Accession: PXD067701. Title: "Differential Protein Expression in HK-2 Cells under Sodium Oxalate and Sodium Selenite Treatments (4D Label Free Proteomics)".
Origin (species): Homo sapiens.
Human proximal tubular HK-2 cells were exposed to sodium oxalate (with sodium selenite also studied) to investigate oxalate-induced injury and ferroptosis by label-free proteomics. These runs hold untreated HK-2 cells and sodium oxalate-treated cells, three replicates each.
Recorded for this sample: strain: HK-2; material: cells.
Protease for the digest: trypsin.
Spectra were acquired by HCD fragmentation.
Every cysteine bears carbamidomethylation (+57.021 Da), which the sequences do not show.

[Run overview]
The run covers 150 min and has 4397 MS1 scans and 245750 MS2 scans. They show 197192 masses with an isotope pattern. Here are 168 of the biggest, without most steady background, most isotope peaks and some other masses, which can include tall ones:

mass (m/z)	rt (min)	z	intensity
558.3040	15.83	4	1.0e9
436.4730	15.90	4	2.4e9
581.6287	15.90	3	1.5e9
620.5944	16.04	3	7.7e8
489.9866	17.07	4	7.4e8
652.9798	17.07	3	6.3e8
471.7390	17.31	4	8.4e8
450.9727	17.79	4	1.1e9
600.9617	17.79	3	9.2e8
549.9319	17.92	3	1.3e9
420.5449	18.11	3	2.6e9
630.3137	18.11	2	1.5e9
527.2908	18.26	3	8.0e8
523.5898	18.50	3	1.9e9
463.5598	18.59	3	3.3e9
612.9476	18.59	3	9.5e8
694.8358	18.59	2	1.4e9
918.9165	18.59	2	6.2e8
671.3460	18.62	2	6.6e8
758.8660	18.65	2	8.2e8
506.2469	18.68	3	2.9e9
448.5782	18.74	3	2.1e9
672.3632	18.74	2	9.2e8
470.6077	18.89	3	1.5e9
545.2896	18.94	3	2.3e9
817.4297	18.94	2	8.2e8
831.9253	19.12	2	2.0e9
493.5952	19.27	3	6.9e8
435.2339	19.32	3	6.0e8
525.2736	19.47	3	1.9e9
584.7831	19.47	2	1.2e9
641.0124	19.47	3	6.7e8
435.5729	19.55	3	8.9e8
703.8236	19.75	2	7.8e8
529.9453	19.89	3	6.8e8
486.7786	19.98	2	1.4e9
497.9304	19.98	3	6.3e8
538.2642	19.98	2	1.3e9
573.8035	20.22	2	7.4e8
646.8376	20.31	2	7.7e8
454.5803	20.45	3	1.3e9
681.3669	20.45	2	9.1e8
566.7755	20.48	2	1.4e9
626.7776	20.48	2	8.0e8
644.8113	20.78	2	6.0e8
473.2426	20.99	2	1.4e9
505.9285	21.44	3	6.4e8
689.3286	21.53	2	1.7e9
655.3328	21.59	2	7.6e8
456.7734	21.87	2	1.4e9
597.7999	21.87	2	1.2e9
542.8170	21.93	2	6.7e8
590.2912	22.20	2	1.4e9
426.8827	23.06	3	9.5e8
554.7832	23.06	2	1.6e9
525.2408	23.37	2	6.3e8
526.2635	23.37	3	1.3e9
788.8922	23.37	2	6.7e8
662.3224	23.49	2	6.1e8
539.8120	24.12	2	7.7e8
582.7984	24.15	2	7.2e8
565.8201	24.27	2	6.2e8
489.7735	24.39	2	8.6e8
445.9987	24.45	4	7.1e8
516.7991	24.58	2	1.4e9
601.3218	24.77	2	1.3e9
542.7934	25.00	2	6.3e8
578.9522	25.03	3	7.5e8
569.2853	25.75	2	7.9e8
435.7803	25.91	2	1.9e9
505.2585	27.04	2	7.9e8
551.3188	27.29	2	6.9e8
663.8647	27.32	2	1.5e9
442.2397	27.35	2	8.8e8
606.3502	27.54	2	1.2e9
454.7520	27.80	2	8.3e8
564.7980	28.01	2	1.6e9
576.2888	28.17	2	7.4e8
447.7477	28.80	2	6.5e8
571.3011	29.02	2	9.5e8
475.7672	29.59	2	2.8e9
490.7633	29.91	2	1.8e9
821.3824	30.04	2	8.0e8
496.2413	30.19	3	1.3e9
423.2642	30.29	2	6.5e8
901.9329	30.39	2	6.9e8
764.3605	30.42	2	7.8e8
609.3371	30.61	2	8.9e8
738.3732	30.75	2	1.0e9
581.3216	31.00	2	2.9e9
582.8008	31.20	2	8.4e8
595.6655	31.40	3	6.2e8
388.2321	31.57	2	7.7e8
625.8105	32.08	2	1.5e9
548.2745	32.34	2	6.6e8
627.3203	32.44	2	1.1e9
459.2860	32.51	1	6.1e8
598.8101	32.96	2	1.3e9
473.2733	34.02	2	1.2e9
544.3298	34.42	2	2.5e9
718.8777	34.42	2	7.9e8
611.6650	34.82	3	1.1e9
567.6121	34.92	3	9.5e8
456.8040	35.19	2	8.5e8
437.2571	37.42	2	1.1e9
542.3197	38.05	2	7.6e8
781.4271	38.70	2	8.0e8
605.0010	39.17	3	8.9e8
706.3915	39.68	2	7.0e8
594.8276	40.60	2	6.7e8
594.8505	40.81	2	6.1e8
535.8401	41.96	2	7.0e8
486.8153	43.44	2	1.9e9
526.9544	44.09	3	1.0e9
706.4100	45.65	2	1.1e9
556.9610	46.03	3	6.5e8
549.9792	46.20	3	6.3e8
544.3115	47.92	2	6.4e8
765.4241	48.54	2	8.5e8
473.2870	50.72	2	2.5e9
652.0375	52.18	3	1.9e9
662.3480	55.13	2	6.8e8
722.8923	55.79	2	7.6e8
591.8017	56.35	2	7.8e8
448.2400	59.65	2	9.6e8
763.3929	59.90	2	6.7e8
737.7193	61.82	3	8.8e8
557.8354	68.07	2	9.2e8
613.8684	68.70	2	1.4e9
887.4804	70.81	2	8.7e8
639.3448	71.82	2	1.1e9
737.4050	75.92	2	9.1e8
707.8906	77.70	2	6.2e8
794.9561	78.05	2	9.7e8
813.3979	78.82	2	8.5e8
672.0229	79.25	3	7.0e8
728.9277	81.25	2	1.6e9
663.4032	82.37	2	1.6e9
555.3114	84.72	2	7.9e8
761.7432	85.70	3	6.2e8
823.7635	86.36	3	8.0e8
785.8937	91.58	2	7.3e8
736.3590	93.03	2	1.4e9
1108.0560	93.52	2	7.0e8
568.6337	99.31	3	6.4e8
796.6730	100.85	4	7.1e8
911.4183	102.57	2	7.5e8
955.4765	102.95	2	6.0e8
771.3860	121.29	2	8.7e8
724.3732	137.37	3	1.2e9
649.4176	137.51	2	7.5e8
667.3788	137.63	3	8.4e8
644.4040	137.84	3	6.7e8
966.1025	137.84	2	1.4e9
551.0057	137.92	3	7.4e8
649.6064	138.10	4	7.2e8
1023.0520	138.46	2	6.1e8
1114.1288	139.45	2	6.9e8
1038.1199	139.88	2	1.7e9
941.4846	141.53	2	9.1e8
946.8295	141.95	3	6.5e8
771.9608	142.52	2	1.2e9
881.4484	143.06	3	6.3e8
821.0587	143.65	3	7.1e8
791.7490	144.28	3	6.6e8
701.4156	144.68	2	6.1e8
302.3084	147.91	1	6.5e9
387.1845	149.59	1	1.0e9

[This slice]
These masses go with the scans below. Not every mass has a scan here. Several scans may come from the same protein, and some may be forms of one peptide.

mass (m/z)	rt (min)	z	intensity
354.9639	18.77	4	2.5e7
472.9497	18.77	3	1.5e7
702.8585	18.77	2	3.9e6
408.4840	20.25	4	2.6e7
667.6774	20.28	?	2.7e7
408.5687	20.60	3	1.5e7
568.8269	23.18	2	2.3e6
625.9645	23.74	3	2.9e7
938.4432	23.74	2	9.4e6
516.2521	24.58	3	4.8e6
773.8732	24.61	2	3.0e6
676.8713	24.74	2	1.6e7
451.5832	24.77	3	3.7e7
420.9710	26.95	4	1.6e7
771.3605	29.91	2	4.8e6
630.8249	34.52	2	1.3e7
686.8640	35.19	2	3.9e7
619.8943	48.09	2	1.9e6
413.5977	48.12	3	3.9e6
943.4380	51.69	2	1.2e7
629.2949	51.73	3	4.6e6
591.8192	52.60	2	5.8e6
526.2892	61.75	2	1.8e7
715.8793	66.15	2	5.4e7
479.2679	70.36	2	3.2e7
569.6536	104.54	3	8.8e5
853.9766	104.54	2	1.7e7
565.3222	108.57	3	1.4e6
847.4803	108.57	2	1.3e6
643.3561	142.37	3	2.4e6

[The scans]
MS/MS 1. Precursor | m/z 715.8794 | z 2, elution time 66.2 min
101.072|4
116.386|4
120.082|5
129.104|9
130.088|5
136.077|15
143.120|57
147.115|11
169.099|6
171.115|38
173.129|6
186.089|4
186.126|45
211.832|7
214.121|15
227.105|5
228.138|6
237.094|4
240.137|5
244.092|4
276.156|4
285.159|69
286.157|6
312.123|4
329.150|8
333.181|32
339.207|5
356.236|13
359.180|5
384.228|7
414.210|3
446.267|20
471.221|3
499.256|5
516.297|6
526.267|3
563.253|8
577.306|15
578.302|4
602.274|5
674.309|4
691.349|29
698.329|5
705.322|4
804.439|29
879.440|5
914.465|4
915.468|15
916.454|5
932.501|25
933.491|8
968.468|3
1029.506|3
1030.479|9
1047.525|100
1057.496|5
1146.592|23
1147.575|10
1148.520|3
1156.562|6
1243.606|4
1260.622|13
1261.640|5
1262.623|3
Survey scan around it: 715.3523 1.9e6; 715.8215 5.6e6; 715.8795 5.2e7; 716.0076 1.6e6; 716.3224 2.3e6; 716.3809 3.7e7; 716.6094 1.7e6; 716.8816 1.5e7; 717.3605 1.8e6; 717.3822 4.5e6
Best candidate: GLNVDQLNMLGEK
ID confidence: 99%
From: Signal transducer and activator of transcription 1-alpha/beta (STAT1, P42224)
Fragment annotation:
101.07	Imm-Q
129.10	y1-H2O
130.09	y1-NH3
143.12	a2
147.12	y1
171.12	b2
186.13	NV-CO internal
214.12	NV internal
228.14	LN internal
276.16	y2
285.16	b3
329.15	NVD internal
333.18	y3
356.24	a4
359.18	LNM internal
384.23	b4
446.27	y4
471.22	DQLN internal
499.26	b5
577.31	y5
691.35	y6
804.44	y7
915.47	y8-NH3
932.50	y8
968.47	b9-NH3
1029.51	y9-H2O
1047.53	y9
1146.59	y10
1243.61	y11-NH3
1260.62	y11

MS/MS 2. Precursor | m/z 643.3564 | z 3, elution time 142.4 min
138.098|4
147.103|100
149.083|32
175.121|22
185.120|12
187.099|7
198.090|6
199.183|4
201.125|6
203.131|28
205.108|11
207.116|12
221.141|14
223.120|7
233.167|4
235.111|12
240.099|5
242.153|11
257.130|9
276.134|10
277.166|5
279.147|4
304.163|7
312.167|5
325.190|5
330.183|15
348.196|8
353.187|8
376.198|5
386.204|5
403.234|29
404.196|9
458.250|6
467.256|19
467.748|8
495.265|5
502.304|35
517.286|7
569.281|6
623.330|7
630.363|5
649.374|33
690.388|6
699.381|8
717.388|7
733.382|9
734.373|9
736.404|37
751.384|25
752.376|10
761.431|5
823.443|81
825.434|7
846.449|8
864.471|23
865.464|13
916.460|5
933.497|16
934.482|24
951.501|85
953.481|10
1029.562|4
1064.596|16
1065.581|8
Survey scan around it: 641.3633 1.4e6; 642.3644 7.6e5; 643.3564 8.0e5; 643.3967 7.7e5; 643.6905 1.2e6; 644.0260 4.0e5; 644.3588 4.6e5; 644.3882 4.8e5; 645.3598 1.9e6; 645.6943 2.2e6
Best candidate: FSLFQQLIQSSFVVER
ID confidence: 99%
From: Signal transducer and activator of transcription 1-alpha/beta (STAT1, P42224)
Fragment annotation:
175.12	y1
201.13	SL internal
207.12	a2
235.11	b2
242.15	QL internal
257.13	QQ internal
304.16	y2
325.19	y5++
330.18	b3-H2O
348.20	b3
386.20	y3-NH3
403.23	y3
404.20	FQQ internal
495.27	b4
502.30	y4
517.29	LFQQ internal
623.33	b5
649.37	y5
733.38	b6-H2O
736.40	y6
751.38	b6
823.44	y7
864.47	b7
933.50	y8-H2O
951.50	y8

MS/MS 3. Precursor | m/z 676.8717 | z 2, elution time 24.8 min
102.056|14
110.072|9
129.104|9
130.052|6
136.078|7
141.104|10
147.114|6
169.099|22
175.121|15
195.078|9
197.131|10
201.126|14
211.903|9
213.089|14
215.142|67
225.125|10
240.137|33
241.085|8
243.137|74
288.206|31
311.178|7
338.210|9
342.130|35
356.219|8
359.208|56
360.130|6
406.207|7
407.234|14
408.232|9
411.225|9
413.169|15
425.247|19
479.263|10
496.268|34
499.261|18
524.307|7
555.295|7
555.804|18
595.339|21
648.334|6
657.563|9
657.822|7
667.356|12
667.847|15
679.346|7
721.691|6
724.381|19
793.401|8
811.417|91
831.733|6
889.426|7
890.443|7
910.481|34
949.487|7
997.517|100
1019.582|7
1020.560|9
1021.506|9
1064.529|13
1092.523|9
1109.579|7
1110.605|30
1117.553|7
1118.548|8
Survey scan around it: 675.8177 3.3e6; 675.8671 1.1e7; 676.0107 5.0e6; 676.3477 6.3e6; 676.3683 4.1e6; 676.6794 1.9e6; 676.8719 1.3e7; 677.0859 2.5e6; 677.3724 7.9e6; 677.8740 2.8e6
Best candidate: ELISVSEVHPSR
ID confidence: 99%
From: Signal transducer and activator of transcription 1-alpha/beta (STAT1, P42224)
Fragment annotation:
102.06	a1
110.07	Imm-H
175.12	y1
201.13	IS internal
215.14	a2
225.13	b2-H2O
243.14	b2
338.21	b3-H2O
356.22	b3
359.21	y3
406.21	y7++
425.25	b4-H2O
496.27	y4
499.26	y9++
524.31	b5-H2O
555.80	y10++
595.34	y5
724.38	y6
793.40	y7-H2O
811.42	y7
910.48	y8
997.52	y9
1110.61	y10

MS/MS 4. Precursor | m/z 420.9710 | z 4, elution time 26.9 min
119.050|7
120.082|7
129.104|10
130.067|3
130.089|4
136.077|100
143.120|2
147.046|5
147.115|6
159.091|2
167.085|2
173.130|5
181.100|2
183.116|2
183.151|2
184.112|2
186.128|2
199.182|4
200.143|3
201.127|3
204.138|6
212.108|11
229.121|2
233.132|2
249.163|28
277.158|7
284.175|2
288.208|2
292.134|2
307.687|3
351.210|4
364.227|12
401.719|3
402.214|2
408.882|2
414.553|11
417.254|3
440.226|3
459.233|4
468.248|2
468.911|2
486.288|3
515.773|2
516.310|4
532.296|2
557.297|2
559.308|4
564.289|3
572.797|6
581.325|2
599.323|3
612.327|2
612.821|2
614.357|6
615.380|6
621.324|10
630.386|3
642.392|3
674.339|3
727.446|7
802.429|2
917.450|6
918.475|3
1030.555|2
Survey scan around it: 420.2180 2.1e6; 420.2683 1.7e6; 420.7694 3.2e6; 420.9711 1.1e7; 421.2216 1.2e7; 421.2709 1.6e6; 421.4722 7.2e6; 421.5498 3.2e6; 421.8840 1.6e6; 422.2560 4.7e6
Best candidate: YLYPNIDKDHAFGK
ID confidence: 99%
From: Signal transducer and activator of transcription 1-alpha/beta (STAT1, P42224)
Fragment annotation:
120.08	Imm-F
129.10	y1-H2O
130.09	y1-NH3
136.08	Imm-Y
147.12	y1
184.11	PN-CO internal
186.13	y2-H2O
201.13	ID-CO internal
204.14	y2
212.11	PN internal
229.12	ID internal
249.16	a2
277.16	b2
351.21	y3
401.72	y7++
414.55	y11+++
440.23	b3
459.23	y8++
468.91	y12+++
515.77	y9++
559.31	y5
564.29	y10-NH3++
572.80	y10++
612.33	y11-H2O++
612.82	y11-NH3++
621.32	y11++
674.34	y6
802.43	y7
917.45	y8
1030.56	y9

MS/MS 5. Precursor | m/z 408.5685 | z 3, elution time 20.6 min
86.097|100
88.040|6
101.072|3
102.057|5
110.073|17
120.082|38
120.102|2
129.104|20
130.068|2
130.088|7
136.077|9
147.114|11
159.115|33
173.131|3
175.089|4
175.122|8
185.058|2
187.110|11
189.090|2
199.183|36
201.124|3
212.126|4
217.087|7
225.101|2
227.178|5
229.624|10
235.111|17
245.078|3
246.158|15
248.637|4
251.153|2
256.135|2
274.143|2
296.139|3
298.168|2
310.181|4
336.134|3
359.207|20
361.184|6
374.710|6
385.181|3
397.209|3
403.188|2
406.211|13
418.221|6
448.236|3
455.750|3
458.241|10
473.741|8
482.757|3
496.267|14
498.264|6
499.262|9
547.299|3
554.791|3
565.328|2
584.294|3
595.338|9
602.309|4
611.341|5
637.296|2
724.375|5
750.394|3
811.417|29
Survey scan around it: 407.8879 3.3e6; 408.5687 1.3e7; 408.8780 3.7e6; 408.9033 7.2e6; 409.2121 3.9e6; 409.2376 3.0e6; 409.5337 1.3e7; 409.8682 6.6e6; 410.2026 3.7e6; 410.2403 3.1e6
Relative to scan 3, the neutral mass is about 129.05 Da lighter. The peaks in common include that scan's y1, y3, y4, y5, y6, y7, y7++ and y9++. Moved by the same mass: scan 3's b3 to 227.18 (b2 here).
Best candidate: LISVSEVHPSR
ID confidence: 99%
From: Signal transducer and activator of transcription 1-alpha/beta (STAT1, P42224)
Fragment annotation:
86.10	Imm-L/I
102.06	Imm-E
110.07	Imm-H
159.12	SV-CO internal
173.13	IS-CO internal
175.12	y1
187.11	SV internal
199.18	a2
201.12	IS internal
227.18	b2
248.64	y4++
274.14	SVS internal
359.21	y3
397.21	y7-H2O++
403.19	SVSE internal
406.21	y7++
455.75	y8++
496.27	y4
499.26	y9++
595.34	y5
611.34	b6-H2O
724.38	y6
811.42	y7

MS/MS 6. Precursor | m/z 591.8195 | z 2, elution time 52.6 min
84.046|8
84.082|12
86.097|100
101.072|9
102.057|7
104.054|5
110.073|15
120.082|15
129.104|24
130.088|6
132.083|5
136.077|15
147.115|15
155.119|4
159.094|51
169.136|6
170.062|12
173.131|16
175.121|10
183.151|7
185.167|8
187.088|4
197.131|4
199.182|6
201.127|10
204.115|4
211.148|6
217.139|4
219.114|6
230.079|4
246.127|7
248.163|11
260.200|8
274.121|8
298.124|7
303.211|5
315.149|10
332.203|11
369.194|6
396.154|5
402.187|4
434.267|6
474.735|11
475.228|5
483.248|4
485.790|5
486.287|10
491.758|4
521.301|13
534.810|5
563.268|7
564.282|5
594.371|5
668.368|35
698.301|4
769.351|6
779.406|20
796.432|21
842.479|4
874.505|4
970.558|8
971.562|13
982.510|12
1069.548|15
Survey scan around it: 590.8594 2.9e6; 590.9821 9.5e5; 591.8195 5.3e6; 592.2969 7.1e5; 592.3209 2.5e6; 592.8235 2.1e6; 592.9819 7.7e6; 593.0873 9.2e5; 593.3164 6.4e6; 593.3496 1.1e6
Best candidate: LSWQFSSVTK
ID confidence: 99%
From: Signal transducer and activator of transcription 1-alpha/beta (STAT1, P42224)
Fragment annotation:
84.05	Imm-Q-NH3
84.08	Imm-K-NH3
86.10	Imm-L/I
101.07	Imm-Q
120.08	Imm-F
129.10	y1-H2O
130.09	y1-NH3
147.12	y1
159.09	Imm-W
173.13	a2
201.13	b2
246.13	SW-CO internal
248.16	y2
274.12	SW internal
315.15	WQ internal
369.19	b3-H2O
434.27	y4
483.25	y8-NH3++
491.76	y8++
521.30	y5
668.37	y6
779.41	y7-NH3
796.43	y7
982.51	y8
1069.55	y9

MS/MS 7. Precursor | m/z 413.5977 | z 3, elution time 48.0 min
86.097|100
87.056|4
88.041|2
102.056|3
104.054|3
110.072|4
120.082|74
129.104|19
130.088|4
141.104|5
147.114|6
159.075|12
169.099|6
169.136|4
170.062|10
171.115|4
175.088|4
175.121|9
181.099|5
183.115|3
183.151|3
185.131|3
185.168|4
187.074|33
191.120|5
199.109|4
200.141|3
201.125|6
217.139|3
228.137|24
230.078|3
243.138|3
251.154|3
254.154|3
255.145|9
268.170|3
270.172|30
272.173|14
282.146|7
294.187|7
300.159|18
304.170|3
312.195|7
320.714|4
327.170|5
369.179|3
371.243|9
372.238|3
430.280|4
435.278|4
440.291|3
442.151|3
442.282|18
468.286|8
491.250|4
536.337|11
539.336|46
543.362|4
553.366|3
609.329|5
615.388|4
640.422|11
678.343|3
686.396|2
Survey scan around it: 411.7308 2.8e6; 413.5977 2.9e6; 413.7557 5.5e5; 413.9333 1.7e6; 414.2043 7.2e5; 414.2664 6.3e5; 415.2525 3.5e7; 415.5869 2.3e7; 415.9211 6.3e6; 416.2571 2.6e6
Best candidate: LKPTLFPAVPR
ID confidence: 99%
From: Long-chain-fatty-acid--CoA ligase 5 (ACSL5, Q9ULC5)
Fragment annotation:
86.10	Imm-L/I
120.08	Imm-F
141.10	PA-CO internal
169.10	PA internal
171.12	AV internal
175.12	y1
181.10	PT-H2O internal
199.11	PT internal
255.15	y2-NH3
268.17	PAV internal
270.17	y5++
272.17	y2
312.20	PTL internal
371.24	y3
440.29	b4
442.28	y4
539.34	y5
686.40	y6

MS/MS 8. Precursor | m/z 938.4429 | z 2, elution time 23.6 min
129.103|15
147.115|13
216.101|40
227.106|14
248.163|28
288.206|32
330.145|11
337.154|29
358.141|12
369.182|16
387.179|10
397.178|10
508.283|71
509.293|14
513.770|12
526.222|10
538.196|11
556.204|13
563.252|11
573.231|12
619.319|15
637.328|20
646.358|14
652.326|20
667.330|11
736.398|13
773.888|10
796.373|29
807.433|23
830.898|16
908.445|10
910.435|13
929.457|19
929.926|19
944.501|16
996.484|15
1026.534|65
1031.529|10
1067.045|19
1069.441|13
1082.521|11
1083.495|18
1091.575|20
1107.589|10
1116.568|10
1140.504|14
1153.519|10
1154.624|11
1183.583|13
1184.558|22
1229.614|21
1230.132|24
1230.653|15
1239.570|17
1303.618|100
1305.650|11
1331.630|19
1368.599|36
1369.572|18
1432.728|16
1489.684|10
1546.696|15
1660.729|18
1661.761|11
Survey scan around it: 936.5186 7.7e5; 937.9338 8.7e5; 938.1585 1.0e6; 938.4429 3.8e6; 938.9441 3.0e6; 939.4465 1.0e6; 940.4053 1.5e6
Best candidate: SQNGGEPDFHAVEPYTK
ID confidence: 99%
From: Signal transducer and activator of transcription 1-alpha/beta (STAT1, P42224)
Fragment annotation:
129.10	y1-H2O
147.12	y1
216.10	b2
227.11	EP internal
248.16	y2
330.15	b3
358.14	NGGE internal
508.28	y4
526.22	b10-H2O++
556.20	b6-NH3
573.23	b6
619.32	y5-H2O
637.33	y5
652.33	y11++
667.33	PDFHAV internal
736.40	y6
807.43	y7
830.90	y15++
929.93	precursor-NH3++
944.50	y8
1069.44	b10
1091.58	y9
1140.50	b11
1239.57	b12
1368.60	b13

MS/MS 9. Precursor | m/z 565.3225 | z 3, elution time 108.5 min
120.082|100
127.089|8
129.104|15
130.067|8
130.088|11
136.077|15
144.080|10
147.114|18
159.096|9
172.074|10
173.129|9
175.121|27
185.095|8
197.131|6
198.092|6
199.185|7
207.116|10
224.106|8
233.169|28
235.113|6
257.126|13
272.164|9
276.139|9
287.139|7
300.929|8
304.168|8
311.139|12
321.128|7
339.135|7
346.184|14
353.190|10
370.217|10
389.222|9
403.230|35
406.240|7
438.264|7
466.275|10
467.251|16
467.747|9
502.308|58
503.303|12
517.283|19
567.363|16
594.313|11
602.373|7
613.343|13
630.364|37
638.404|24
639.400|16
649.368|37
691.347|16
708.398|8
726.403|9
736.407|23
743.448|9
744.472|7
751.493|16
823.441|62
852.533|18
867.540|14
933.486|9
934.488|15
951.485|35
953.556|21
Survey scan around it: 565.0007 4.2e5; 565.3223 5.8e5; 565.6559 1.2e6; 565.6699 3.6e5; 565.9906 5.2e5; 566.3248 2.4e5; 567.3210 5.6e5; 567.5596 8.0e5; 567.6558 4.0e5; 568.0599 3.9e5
Compared with scan 2, this peptide measures about 234.10 Da lighter. Shared peaks include scan 2's y1, y2, y3, y4, y5, y6, y7 and y8. Moved by the same mass: scan 2's b5 to 389.22 (b3 here), b6 to 517.28 (b4 here), b7 to 630.36 (b5 here).
Best candidate: LFQQLIQSSFVVER
ID confidence: 99%
From: Signal transducer and activator of transcription 1-alpha/beta (STAT1, P42224)
Fragment annotation:
120.08	Imm-F
175.12	y1
233.17	a2
257.13	QQ internal
276.14	FQ internal
287.14	y2-NH3
304.17	y2
389.22	b3
403.23	y3
467.25	y8-H2O++
467.75	y8-NH3++
502.31	y4
517.28	b4
602.37	a5
613.34	b5-NH3
630.36	b5
649.37	y5
708.40	y12-H2O++
736.41	y6
743.45	b6
823.44	y7
933.49	y8-H2O
934.49	y8-NH3
951.49	y8

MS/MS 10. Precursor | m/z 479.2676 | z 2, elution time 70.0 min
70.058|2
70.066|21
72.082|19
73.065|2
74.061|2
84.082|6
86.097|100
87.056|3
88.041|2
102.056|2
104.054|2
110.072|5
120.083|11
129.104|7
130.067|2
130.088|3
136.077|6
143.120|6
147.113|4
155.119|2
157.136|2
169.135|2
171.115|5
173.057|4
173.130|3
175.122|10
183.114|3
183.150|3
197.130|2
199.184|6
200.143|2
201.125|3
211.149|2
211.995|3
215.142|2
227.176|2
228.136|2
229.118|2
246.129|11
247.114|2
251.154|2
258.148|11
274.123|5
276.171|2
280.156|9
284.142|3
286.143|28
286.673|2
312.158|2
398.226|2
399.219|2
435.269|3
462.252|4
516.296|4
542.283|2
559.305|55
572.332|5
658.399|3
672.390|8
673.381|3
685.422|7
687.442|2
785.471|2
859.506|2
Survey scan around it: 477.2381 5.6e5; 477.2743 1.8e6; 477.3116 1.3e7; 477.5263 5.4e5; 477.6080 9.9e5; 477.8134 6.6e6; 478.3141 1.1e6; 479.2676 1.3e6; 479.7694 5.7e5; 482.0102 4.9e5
Best candidate: DGLIPWTR
ID confidence: 99%
From: Signal transducer and activator of transcription 1-alpha/beta (STAT1, P42224)
Fragment annotation:
70.07	Imm-P
74.06	Imm-T
86.10	Imm-L/I
88.04	a1
143.12	GL-CO internal
171.12	GL internal
173.06	b2
175.12	y1
199.18	LI-CO internal
227.18	LI internal
258.15	a3
276.17	y2
280.16	y4++
284.14	PW internal
286.14	b3
462.25	y3
542.28	y4-NH3
559.31	y4
672.39	y5
785.47	y6

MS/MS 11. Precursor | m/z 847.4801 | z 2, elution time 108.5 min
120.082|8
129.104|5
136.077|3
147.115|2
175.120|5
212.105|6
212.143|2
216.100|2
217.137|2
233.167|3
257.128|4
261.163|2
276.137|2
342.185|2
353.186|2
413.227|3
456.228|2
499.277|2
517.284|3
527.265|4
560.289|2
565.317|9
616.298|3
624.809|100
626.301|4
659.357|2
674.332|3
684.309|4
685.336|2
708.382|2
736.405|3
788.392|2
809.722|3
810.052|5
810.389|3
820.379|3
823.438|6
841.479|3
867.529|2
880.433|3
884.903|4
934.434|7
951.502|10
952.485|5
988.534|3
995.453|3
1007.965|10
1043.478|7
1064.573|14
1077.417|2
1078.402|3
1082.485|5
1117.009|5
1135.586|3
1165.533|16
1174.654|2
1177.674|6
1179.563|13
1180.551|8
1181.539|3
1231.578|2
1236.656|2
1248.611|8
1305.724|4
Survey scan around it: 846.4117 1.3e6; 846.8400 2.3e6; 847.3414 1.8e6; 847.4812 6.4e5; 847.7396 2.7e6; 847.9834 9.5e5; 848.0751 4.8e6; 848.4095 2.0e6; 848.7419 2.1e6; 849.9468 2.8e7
The same neutral mass as scan 9, in a different charge state and at about the same time. The peaks in common include scan 9's b4, y1, y6, y7 and y8.
Best candidate: LFQQLIQSSFVVER
ID confidence: 99%
From: Signal transducer and activator of transcription 1-alpha/beta (STAT1, P42224)
Fragment annotation:
120.08	Imm-F
175.12	y1
233.17	a2
261.16	b2
499.28	b4-H2O
517.28	b4
708.38	y12-H2O++
736.41	y6
823.44	y7
951.50	y8
1064.57	y9
1174.65	b10-H2O
1177.67	y10
1305.72	y11

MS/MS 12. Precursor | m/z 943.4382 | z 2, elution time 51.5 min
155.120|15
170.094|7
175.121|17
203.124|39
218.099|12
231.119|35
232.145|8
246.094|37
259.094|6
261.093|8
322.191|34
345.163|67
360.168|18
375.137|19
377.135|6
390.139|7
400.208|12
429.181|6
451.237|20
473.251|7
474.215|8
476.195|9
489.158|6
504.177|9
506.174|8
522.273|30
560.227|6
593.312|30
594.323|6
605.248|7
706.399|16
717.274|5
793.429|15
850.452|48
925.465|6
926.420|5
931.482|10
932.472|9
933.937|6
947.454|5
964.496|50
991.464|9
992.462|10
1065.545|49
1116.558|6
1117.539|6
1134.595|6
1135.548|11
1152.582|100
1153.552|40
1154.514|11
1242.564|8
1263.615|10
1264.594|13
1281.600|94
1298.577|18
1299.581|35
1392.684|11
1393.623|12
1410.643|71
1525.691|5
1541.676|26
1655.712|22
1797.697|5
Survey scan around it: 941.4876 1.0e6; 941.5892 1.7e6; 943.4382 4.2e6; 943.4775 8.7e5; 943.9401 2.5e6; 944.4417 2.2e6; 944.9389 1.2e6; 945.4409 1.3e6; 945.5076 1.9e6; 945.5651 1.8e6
Best candidate: VMNMEESTNGSLAAEFR
ID confidence: 99%
From: Signal transducer and activator of transcription 1-alpha/beta (STAT1, P42224)
Fragment annotation:
175.12	y1
203.12	a2
218.10	MN-CO internal
231.12	b2
246.09	MN internal
259.09	EE internal
261.09	ME internal
322.19	y2
345.16	b3
375.14	NME internal
377.14	MNM internal
390.14	MEE internal
451.24	y3
522.27	y4
593.31	y5
605.25	b5
706.40	y6
717.27	b6-NH3
793.43	y7
850.45	y8
964.50	y9
1065.55	y10
1135.55	y11-NH3
1152.58	y11
1263.62	y12-H2O
1264.59	y12-NH3

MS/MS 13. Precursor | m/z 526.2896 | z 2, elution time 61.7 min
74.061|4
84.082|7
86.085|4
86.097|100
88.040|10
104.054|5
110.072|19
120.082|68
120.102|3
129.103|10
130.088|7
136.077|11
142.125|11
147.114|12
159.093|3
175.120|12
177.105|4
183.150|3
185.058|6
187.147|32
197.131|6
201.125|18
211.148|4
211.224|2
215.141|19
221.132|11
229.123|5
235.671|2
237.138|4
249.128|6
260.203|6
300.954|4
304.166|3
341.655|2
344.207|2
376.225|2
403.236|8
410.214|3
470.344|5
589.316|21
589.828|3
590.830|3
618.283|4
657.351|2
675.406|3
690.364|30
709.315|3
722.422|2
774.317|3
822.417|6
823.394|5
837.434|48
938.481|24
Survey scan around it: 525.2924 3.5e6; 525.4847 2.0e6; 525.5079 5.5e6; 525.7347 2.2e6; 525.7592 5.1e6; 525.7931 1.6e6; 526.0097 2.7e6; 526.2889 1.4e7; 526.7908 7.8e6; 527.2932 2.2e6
Best candidate: ITFTWVER
ID confidence: 99%
From: Signal transducer and activator of transcription 1-alpha/beta (STAT1, P42224)
Fragment annotation:
74.06	Imm-T
86.10	Imm-L/I
120.08	Imm-F
159.09	Imm-W
175.12	y1
187.15	a2
197.13	b2-H2O
201.13	VE-CO internal
215.14	b2
221.13	TF-CO internal
229.12	VE internal
249.13	TF internal
304.17	y2
403.24	y3
410.21	y6-H2O++
589.32	y4
690.36	y5
837.43	y6
938.48	y7

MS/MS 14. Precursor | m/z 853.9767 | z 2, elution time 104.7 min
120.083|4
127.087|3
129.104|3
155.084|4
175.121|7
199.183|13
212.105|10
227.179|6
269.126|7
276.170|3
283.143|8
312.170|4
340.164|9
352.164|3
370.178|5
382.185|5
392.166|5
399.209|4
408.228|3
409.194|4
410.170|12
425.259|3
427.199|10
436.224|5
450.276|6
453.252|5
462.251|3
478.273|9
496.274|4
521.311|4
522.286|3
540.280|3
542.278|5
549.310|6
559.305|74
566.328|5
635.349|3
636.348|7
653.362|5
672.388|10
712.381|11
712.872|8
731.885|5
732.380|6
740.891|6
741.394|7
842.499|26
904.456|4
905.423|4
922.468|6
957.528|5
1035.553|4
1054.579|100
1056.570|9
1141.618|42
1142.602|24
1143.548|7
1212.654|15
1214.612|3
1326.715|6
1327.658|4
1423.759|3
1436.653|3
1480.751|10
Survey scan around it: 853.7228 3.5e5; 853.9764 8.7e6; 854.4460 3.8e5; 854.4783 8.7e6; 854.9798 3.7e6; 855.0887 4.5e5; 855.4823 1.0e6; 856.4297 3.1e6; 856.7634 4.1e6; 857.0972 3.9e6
Against scan 10, the neutral mass is about 749.42 Da heavier. Recurring here: scan 10's y1, y2, y3, y4 and y5. Moved by the same mass: that scan's b2 to 922.47 (b10 here), b3 to 1035.55 (b11 here).
Best candidate: LLGPNASPDGLIPWTR
ID confidence: 99%
From: Signal transducer and activator of transcription 1-alpha/beta (STAT1, P42224)
Fragment annotation:
127.09	GP-CO internal
155.08	GP internal
175.12	y1
199.18	a2
212.11	PN internal
227.18	b2
269.13	GPN internal
276.17	y2
283.14	PNA internal
340.16	GPNA internal
370.18	PNAS internal
462.25	y3
478.27	b5-NH3
542.28	y4-NH3
549.31	b6-NH3
559.31	y4
566.33	b6
635.35	b7-H2O
636.35	b7-NH3
653.36	b7
672.39	y5
712.38	y13++
731.89	y14-H2O++
732.38	y14-NH3++
740.89	y14++
741.39	y14++ isotope
842.50	y7
904.46	b10-H2O
922.47	b10
957.53	y8
1035.55	b11
1054.58	y9
1141.62	y10
1212.65	y11
1326.72	y12
1423.76	y13
1480.75	y14

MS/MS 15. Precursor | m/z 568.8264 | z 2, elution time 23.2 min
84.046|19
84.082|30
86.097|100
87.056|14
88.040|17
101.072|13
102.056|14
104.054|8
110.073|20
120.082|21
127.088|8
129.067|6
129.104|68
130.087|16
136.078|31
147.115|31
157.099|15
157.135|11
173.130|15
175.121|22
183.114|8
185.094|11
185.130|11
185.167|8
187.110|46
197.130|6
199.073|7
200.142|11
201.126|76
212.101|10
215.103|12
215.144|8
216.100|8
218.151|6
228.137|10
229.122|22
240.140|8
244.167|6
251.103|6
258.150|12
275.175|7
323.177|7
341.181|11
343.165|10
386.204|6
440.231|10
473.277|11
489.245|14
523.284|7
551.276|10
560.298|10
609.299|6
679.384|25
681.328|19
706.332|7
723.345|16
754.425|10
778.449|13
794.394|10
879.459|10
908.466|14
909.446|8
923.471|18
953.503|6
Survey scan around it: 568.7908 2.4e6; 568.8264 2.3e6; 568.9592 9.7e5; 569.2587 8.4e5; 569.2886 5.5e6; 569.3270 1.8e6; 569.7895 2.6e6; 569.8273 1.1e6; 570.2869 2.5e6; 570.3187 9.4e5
Best candidate: GVTTVGVAYAAK
ID confidence: 99%
From: Cytochrome b-c1 complex subunit Rieske, mitochondrial (UQCRFS1, P47985) (or a close relative)
Fragment annotation:
84.08	Imm-K-NH3
129.10	a2
130.09	y1-NH3
136.08	Imm-Y
147.12	y1
157.10	b2
200.14	y2-H2O
201.13	y2-NH3
218.15	y2
228.14	GVA internal
240.14	b3-H2O
258.15	b3
341.18	b4-H2O
523.28	y5
679.38	y7
778.45	y8

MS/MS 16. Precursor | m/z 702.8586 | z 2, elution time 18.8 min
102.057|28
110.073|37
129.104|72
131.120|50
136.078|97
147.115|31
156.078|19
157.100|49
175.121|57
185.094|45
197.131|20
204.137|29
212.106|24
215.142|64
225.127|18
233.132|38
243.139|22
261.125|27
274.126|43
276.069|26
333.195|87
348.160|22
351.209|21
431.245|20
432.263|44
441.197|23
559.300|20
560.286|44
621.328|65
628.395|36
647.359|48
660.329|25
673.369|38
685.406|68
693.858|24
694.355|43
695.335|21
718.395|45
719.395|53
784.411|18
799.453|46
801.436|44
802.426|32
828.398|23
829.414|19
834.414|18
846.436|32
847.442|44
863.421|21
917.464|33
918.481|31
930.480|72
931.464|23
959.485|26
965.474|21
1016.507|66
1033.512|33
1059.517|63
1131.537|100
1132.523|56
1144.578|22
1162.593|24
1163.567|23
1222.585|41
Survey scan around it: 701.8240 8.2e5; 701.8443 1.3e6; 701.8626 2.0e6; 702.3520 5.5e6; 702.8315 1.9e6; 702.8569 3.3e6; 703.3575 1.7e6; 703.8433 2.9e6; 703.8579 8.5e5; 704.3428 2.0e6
Relative to scan 4, this peptide measures about 276.15 Da lighter. The peaks in common include scan 4's y1, y2, y3, y5, y7, y8 and y11++.
Best candidate: YPNIDKDHAFGK
ID confidence: 99%
From: Signal transducer and activator of transcription 1-alpha/beta (STAT1, P42224)
Fragment annotation:
110.07	Imm-H
129.10	y1-H2O
136.08	Imm-Y
147.12	y1
204.14	y2
233.13	a2
261.13	b2
333.20	y3-H2O
351.21	y3
559.30	y5
621.33	y11++
693.86	precursor-H2O++
694.36	precursor-NH3++
784.41	y7-H2O
802.43	y7
828.40	b7-H2O
917.46	y8
965.47	b8-H2O
1144.58	y10

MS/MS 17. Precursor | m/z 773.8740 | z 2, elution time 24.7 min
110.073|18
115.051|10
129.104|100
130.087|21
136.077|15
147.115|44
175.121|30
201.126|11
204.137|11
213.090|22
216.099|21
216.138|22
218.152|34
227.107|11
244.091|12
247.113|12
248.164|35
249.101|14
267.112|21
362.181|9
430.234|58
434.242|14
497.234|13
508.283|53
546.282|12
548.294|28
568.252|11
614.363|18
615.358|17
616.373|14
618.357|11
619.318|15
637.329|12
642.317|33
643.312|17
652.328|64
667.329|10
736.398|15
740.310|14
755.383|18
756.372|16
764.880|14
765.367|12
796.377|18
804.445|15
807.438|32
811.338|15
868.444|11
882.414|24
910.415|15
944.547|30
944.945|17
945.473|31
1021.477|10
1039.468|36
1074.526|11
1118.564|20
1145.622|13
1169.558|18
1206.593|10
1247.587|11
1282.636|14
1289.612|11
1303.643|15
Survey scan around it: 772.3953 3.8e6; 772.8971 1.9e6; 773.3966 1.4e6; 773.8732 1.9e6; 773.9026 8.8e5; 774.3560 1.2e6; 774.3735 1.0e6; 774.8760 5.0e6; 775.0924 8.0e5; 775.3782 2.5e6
Relative to scan 8, the neutral mass is about 329.14 Da lighter. Recurring here: that scan's y1, y2, y4, y5, y6, y7 and y11++. Shifted by that mass: scan 8's b6 to 244.09 (b3 here), b10 to 740.31 (b7 here), b12 to 910.42 (b9 here), b13 to 1039.47 (b10 here).
Best candidate: GGEPDFHAVEPYTK
ID confidence: 99%
From: Signal transducer and activator of transcription 1-alpha/beta (STAT1, P42224)
Fragment annotation:
110.07	Imm-H
115.05	b2
129.10	y1-H2O
130.09	y1-NH3
136.08	Imm-Y
147.12	y1
216.10	a3
244.09	b3
248.16	y2
508.28	y4
546.28	y9++
619.32	y5-H2O
637.33	y5
643.31	y11-H2O++
652.33	y11++
667.33	PDFHAV internal
736.40	y6
740.31	b7
764.88	precursor-H2O++
765.37	precursor-NH3++
807.44	y7
811.34	b8
910.42	b9
1039.47	b10
1074.53	y9-NH3
1206.59	y10
1303.64	y11

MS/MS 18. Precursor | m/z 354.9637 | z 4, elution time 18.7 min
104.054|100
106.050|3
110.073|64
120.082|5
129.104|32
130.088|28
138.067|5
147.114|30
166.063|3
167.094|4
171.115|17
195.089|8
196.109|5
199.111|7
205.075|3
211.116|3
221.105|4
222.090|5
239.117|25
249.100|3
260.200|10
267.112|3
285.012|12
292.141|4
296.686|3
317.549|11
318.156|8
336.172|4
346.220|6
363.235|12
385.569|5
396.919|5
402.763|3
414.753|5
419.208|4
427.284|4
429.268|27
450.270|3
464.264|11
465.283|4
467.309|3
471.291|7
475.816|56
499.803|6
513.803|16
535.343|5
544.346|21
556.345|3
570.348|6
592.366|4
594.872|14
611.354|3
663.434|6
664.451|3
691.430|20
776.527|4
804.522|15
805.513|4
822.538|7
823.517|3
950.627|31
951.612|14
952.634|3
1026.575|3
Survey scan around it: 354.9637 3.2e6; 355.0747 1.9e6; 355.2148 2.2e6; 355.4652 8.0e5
Best candidate: MPTHPQRPLVLK
ID confidence: 99%
From: Signal transducer and activator of transcription 1-alpha/beta (STAT1, P42224) (or a close relative)
Fragment annotation:
104.05	Imm-M
110.07	Imm-H
129.10	y1-H2O
130.09	y1-NH3
147.11	y1
171.12	PT-CO internal
199.11	PT internal
221.11	TH-H2O internal
239.12	TH internal
260.20	y2
317.55	y8+++
336.17	PTH internal
363.24	y9+++
396.92	y10+++
427.28	y7++
429.27	y11+++
467.31	y8-NH3++
475.82	y8++
544.35	y9++
592.37	PQRPL internal
594.87	y10++
691.43	PQRPLV internal
950.63	y8

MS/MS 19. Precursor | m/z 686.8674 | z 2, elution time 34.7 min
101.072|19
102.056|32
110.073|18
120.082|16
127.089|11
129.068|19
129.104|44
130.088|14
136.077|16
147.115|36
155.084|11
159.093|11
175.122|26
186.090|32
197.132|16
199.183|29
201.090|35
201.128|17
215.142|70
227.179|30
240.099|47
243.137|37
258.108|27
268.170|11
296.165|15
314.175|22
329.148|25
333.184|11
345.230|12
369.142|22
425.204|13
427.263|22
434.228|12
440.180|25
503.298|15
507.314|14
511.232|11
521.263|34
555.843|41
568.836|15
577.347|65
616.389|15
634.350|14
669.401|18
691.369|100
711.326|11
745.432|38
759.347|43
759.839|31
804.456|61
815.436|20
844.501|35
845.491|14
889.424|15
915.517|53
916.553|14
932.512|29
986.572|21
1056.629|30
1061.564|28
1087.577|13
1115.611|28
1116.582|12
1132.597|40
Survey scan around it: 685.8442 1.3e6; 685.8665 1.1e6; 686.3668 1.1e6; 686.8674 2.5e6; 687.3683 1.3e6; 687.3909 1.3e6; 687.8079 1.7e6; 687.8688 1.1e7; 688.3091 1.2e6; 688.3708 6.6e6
Best candidate: EQEAAVELSQLR
ID confidence: 99%
From: Cytochrome b-c1 complex subunit Rieske, mitochondrial (UQCRFS1, P47985)
Fragment annotation:
101.07	Imm-Q
102.06	a1
175.12	y1
240.10	b2-H2O
258.11	b2
329.15	QEA internal
369.14	b3-H2O
440.18	b4-H2O
503.30	y4
616.39	y5
745.43	y6
844.50	y7
915.52	y8
986.57	y9
1115.61	y10

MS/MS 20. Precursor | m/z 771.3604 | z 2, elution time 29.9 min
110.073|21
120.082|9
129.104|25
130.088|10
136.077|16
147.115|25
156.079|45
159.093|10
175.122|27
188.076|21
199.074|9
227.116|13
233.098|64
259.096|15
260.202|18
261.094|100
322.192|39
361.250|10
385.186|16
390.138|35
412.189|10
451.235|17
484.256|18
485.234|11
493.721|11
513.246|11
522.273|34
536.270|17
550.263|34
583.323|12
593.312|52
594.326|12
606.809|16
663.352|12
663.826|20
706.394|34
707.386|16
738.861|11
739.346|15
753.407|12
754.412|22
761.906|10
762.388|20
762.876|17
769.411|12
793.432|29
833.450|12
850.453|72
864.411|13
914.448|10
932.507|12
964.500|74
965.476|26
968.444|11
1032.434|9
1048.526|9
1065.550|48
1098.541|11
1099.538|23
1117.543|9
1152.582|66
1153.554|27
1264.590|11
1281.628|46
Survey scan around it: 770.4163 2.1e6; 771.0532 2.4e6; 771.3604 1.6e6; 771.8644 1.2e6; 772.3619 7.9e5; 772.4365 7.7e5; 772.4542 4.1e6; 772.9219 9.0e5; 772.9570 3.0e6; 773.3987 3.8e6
Relative to scan 12, this peptide measures about 344.16 Da lighter. The peaks in common include scan 12's y4, y5, y6, y7, y8, y9, y10 and y11. Moved by the same mass: that scan's b5 to 261.09 (b2 here).
Best candidate: MEESTNGSLAAEFR
ID confidence: 99%
From: Signal transducer and activator of transcription 1-alpha/beta (STAT1, P42224)
Fragment annotation:
120.08	Imm-F
175.12	y1
233.10	a2
259.10	EE internal
261.09	b2
322.19	y2
390.14	b3
451.24	y3
522.27	y4
593.31	y5
706.39	y6
793.43	y7
850.45	y8
964.50	y9
1048.53	y10-NH3
1065.55	y10
1152.58	y11
1264.59	y12-NH3
1281.63	y12

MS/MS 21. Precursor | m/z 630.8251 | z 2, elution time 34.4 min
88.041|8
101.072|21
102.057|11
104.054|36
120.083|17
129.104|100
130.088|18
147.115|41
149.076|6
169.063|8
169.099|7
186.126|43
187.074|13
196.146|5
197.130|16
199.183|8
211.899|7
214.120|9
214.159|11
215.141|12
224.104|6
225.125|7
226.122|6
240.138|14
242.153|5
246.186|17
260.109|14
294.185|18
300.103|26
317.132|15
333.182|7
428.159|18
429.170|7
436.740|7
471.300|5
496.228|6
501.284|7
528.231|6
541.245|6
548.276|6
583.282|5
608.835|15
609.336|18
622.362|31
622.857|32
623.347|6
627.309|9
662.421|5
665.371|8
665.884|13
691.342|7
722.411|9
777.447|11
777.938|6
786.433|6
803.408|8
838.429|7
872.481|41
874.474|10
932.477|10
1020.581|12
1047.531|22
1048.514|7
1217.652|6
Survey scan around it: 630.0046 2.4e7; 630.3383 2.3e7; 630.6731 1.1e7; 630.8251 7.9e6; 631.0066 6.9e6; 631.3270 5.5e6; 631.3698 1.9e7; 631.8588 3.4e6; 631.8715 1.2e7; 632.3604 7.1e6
Against scan 1, this peptide measures about 170.11 Da lighter. Recurring here: that scan's y1, y3, y6 and y9. Shifted by that mass: that scan's b4 to 214.12 (b2 here).
Best candidate: NVDQLNMLGEK
ID confidence: 98%
From: Signal transducer and activator of transcription 1-alpha/beta (STAT1, P42224)
Fragment annotation:
88.04	Imm-D
101.07	Imm-Q
102.06	Imm-E
104.05	Imm-M
129.10	y1-H2O
130.09	y1-NH3
147.12	y1
186.13	a2
214.12	b2
333.18	y3
691.34	y6
786.43	y7-H2O
932.48	y8
1047.53	y9

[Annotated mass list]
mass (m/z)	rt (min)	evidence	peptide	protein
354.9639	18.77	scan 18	MPTHPQRPLVLK	STAT1 (or a close relative)
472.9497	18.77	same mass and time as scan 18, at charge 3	MPTHPQRPLVLK	STAT1 (or a close relative)
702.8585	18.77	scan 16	YPNIDKDHAFGK	STAT1
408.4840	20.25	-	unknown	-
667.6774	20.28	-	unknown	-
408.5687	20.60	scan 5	LISVSEVHPSR	STAT1
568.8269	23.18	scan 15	GVTTVGVAYAAK	UQCRFS1 (or a close relative)
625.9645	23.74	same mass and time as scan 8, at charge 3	SQNGGEPDFHAVEPYTK	STAT1
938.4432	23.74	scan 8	SQNGGEPDFHAVEPYTK	STAT1
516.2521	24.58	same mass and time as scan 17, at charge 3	GGEPDFHAVEPYTK	STAT1
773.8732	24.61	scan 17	GGEPDFHAVEPYTK	STAT1
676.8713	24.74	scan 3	ELISVSEVHPSR	STAT1
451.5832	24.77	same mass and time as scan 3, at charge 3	ELISVSEVHPSR	STAT1
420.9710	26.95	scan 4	YLYPNIDKDHAFGK	STAT1
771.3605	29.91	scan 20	MEESTNGSLAAEFR	STAT1
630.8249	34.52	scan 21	NVDQLNMLGEK	STAT1
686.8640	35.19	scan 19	EQEAAVELSQLR	UQCRFS1
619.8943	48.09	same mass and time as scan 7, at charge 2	LKPTLFPAVPR	ACSL5
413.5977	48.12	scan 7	LKPTLFPAVPR	ACSL5
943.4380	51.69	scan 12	VMNMEESTNGSLAAEFR	STAT1
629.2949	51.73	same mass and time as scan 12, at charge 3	VMNMEESTNGSLAAEFR	STAT1
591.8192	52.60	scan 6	LSWQFSSVTK	STAT1
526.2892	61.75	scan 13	ITFTWVER	STAT1
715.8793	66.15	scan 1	GLNVDQLNMLGEK	STAT1
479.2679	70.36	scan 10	DGLIPWTR	STAT1
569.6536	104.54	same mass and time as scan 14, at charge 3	LLGPNASPDGLIPWTR	STAT1
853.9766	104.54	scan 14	LLGPNASPDGLIPWTR	STAT1
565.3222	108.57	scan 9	LFQQLIQSSFVVER	STAT1
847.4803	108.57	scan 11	LFQQLIQSSFVVER	STAT1
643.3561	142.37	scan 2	FSLFQQLIQSSFVVER	STAT1

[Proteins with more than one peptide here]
- Scans 1, 2, 3, 4, 5, 6, 8, 9, 10, 11, 12, 13, 14, 16, 17, 18, 20 and 21: 17 peptides of Signal transducer and activator of transcription 1-alpha/beta (STAT1, P42224). These scans cover residues 306-321, 325-336, 389-405, 502-511, 513-541, 612-636, 666-679 and 705-716 of its 750 residues. 1 of the peptides could also come from a close relative.
- Scans 15 and 19: 2 peptides of Cytochrome b-c1 complex subunit Rieske, mitochondrial (UQCRFS1, P47985). These scans cover residues 119-130 and 185-196 of its 274 residues. 1 of the peptides could also come from a close relative.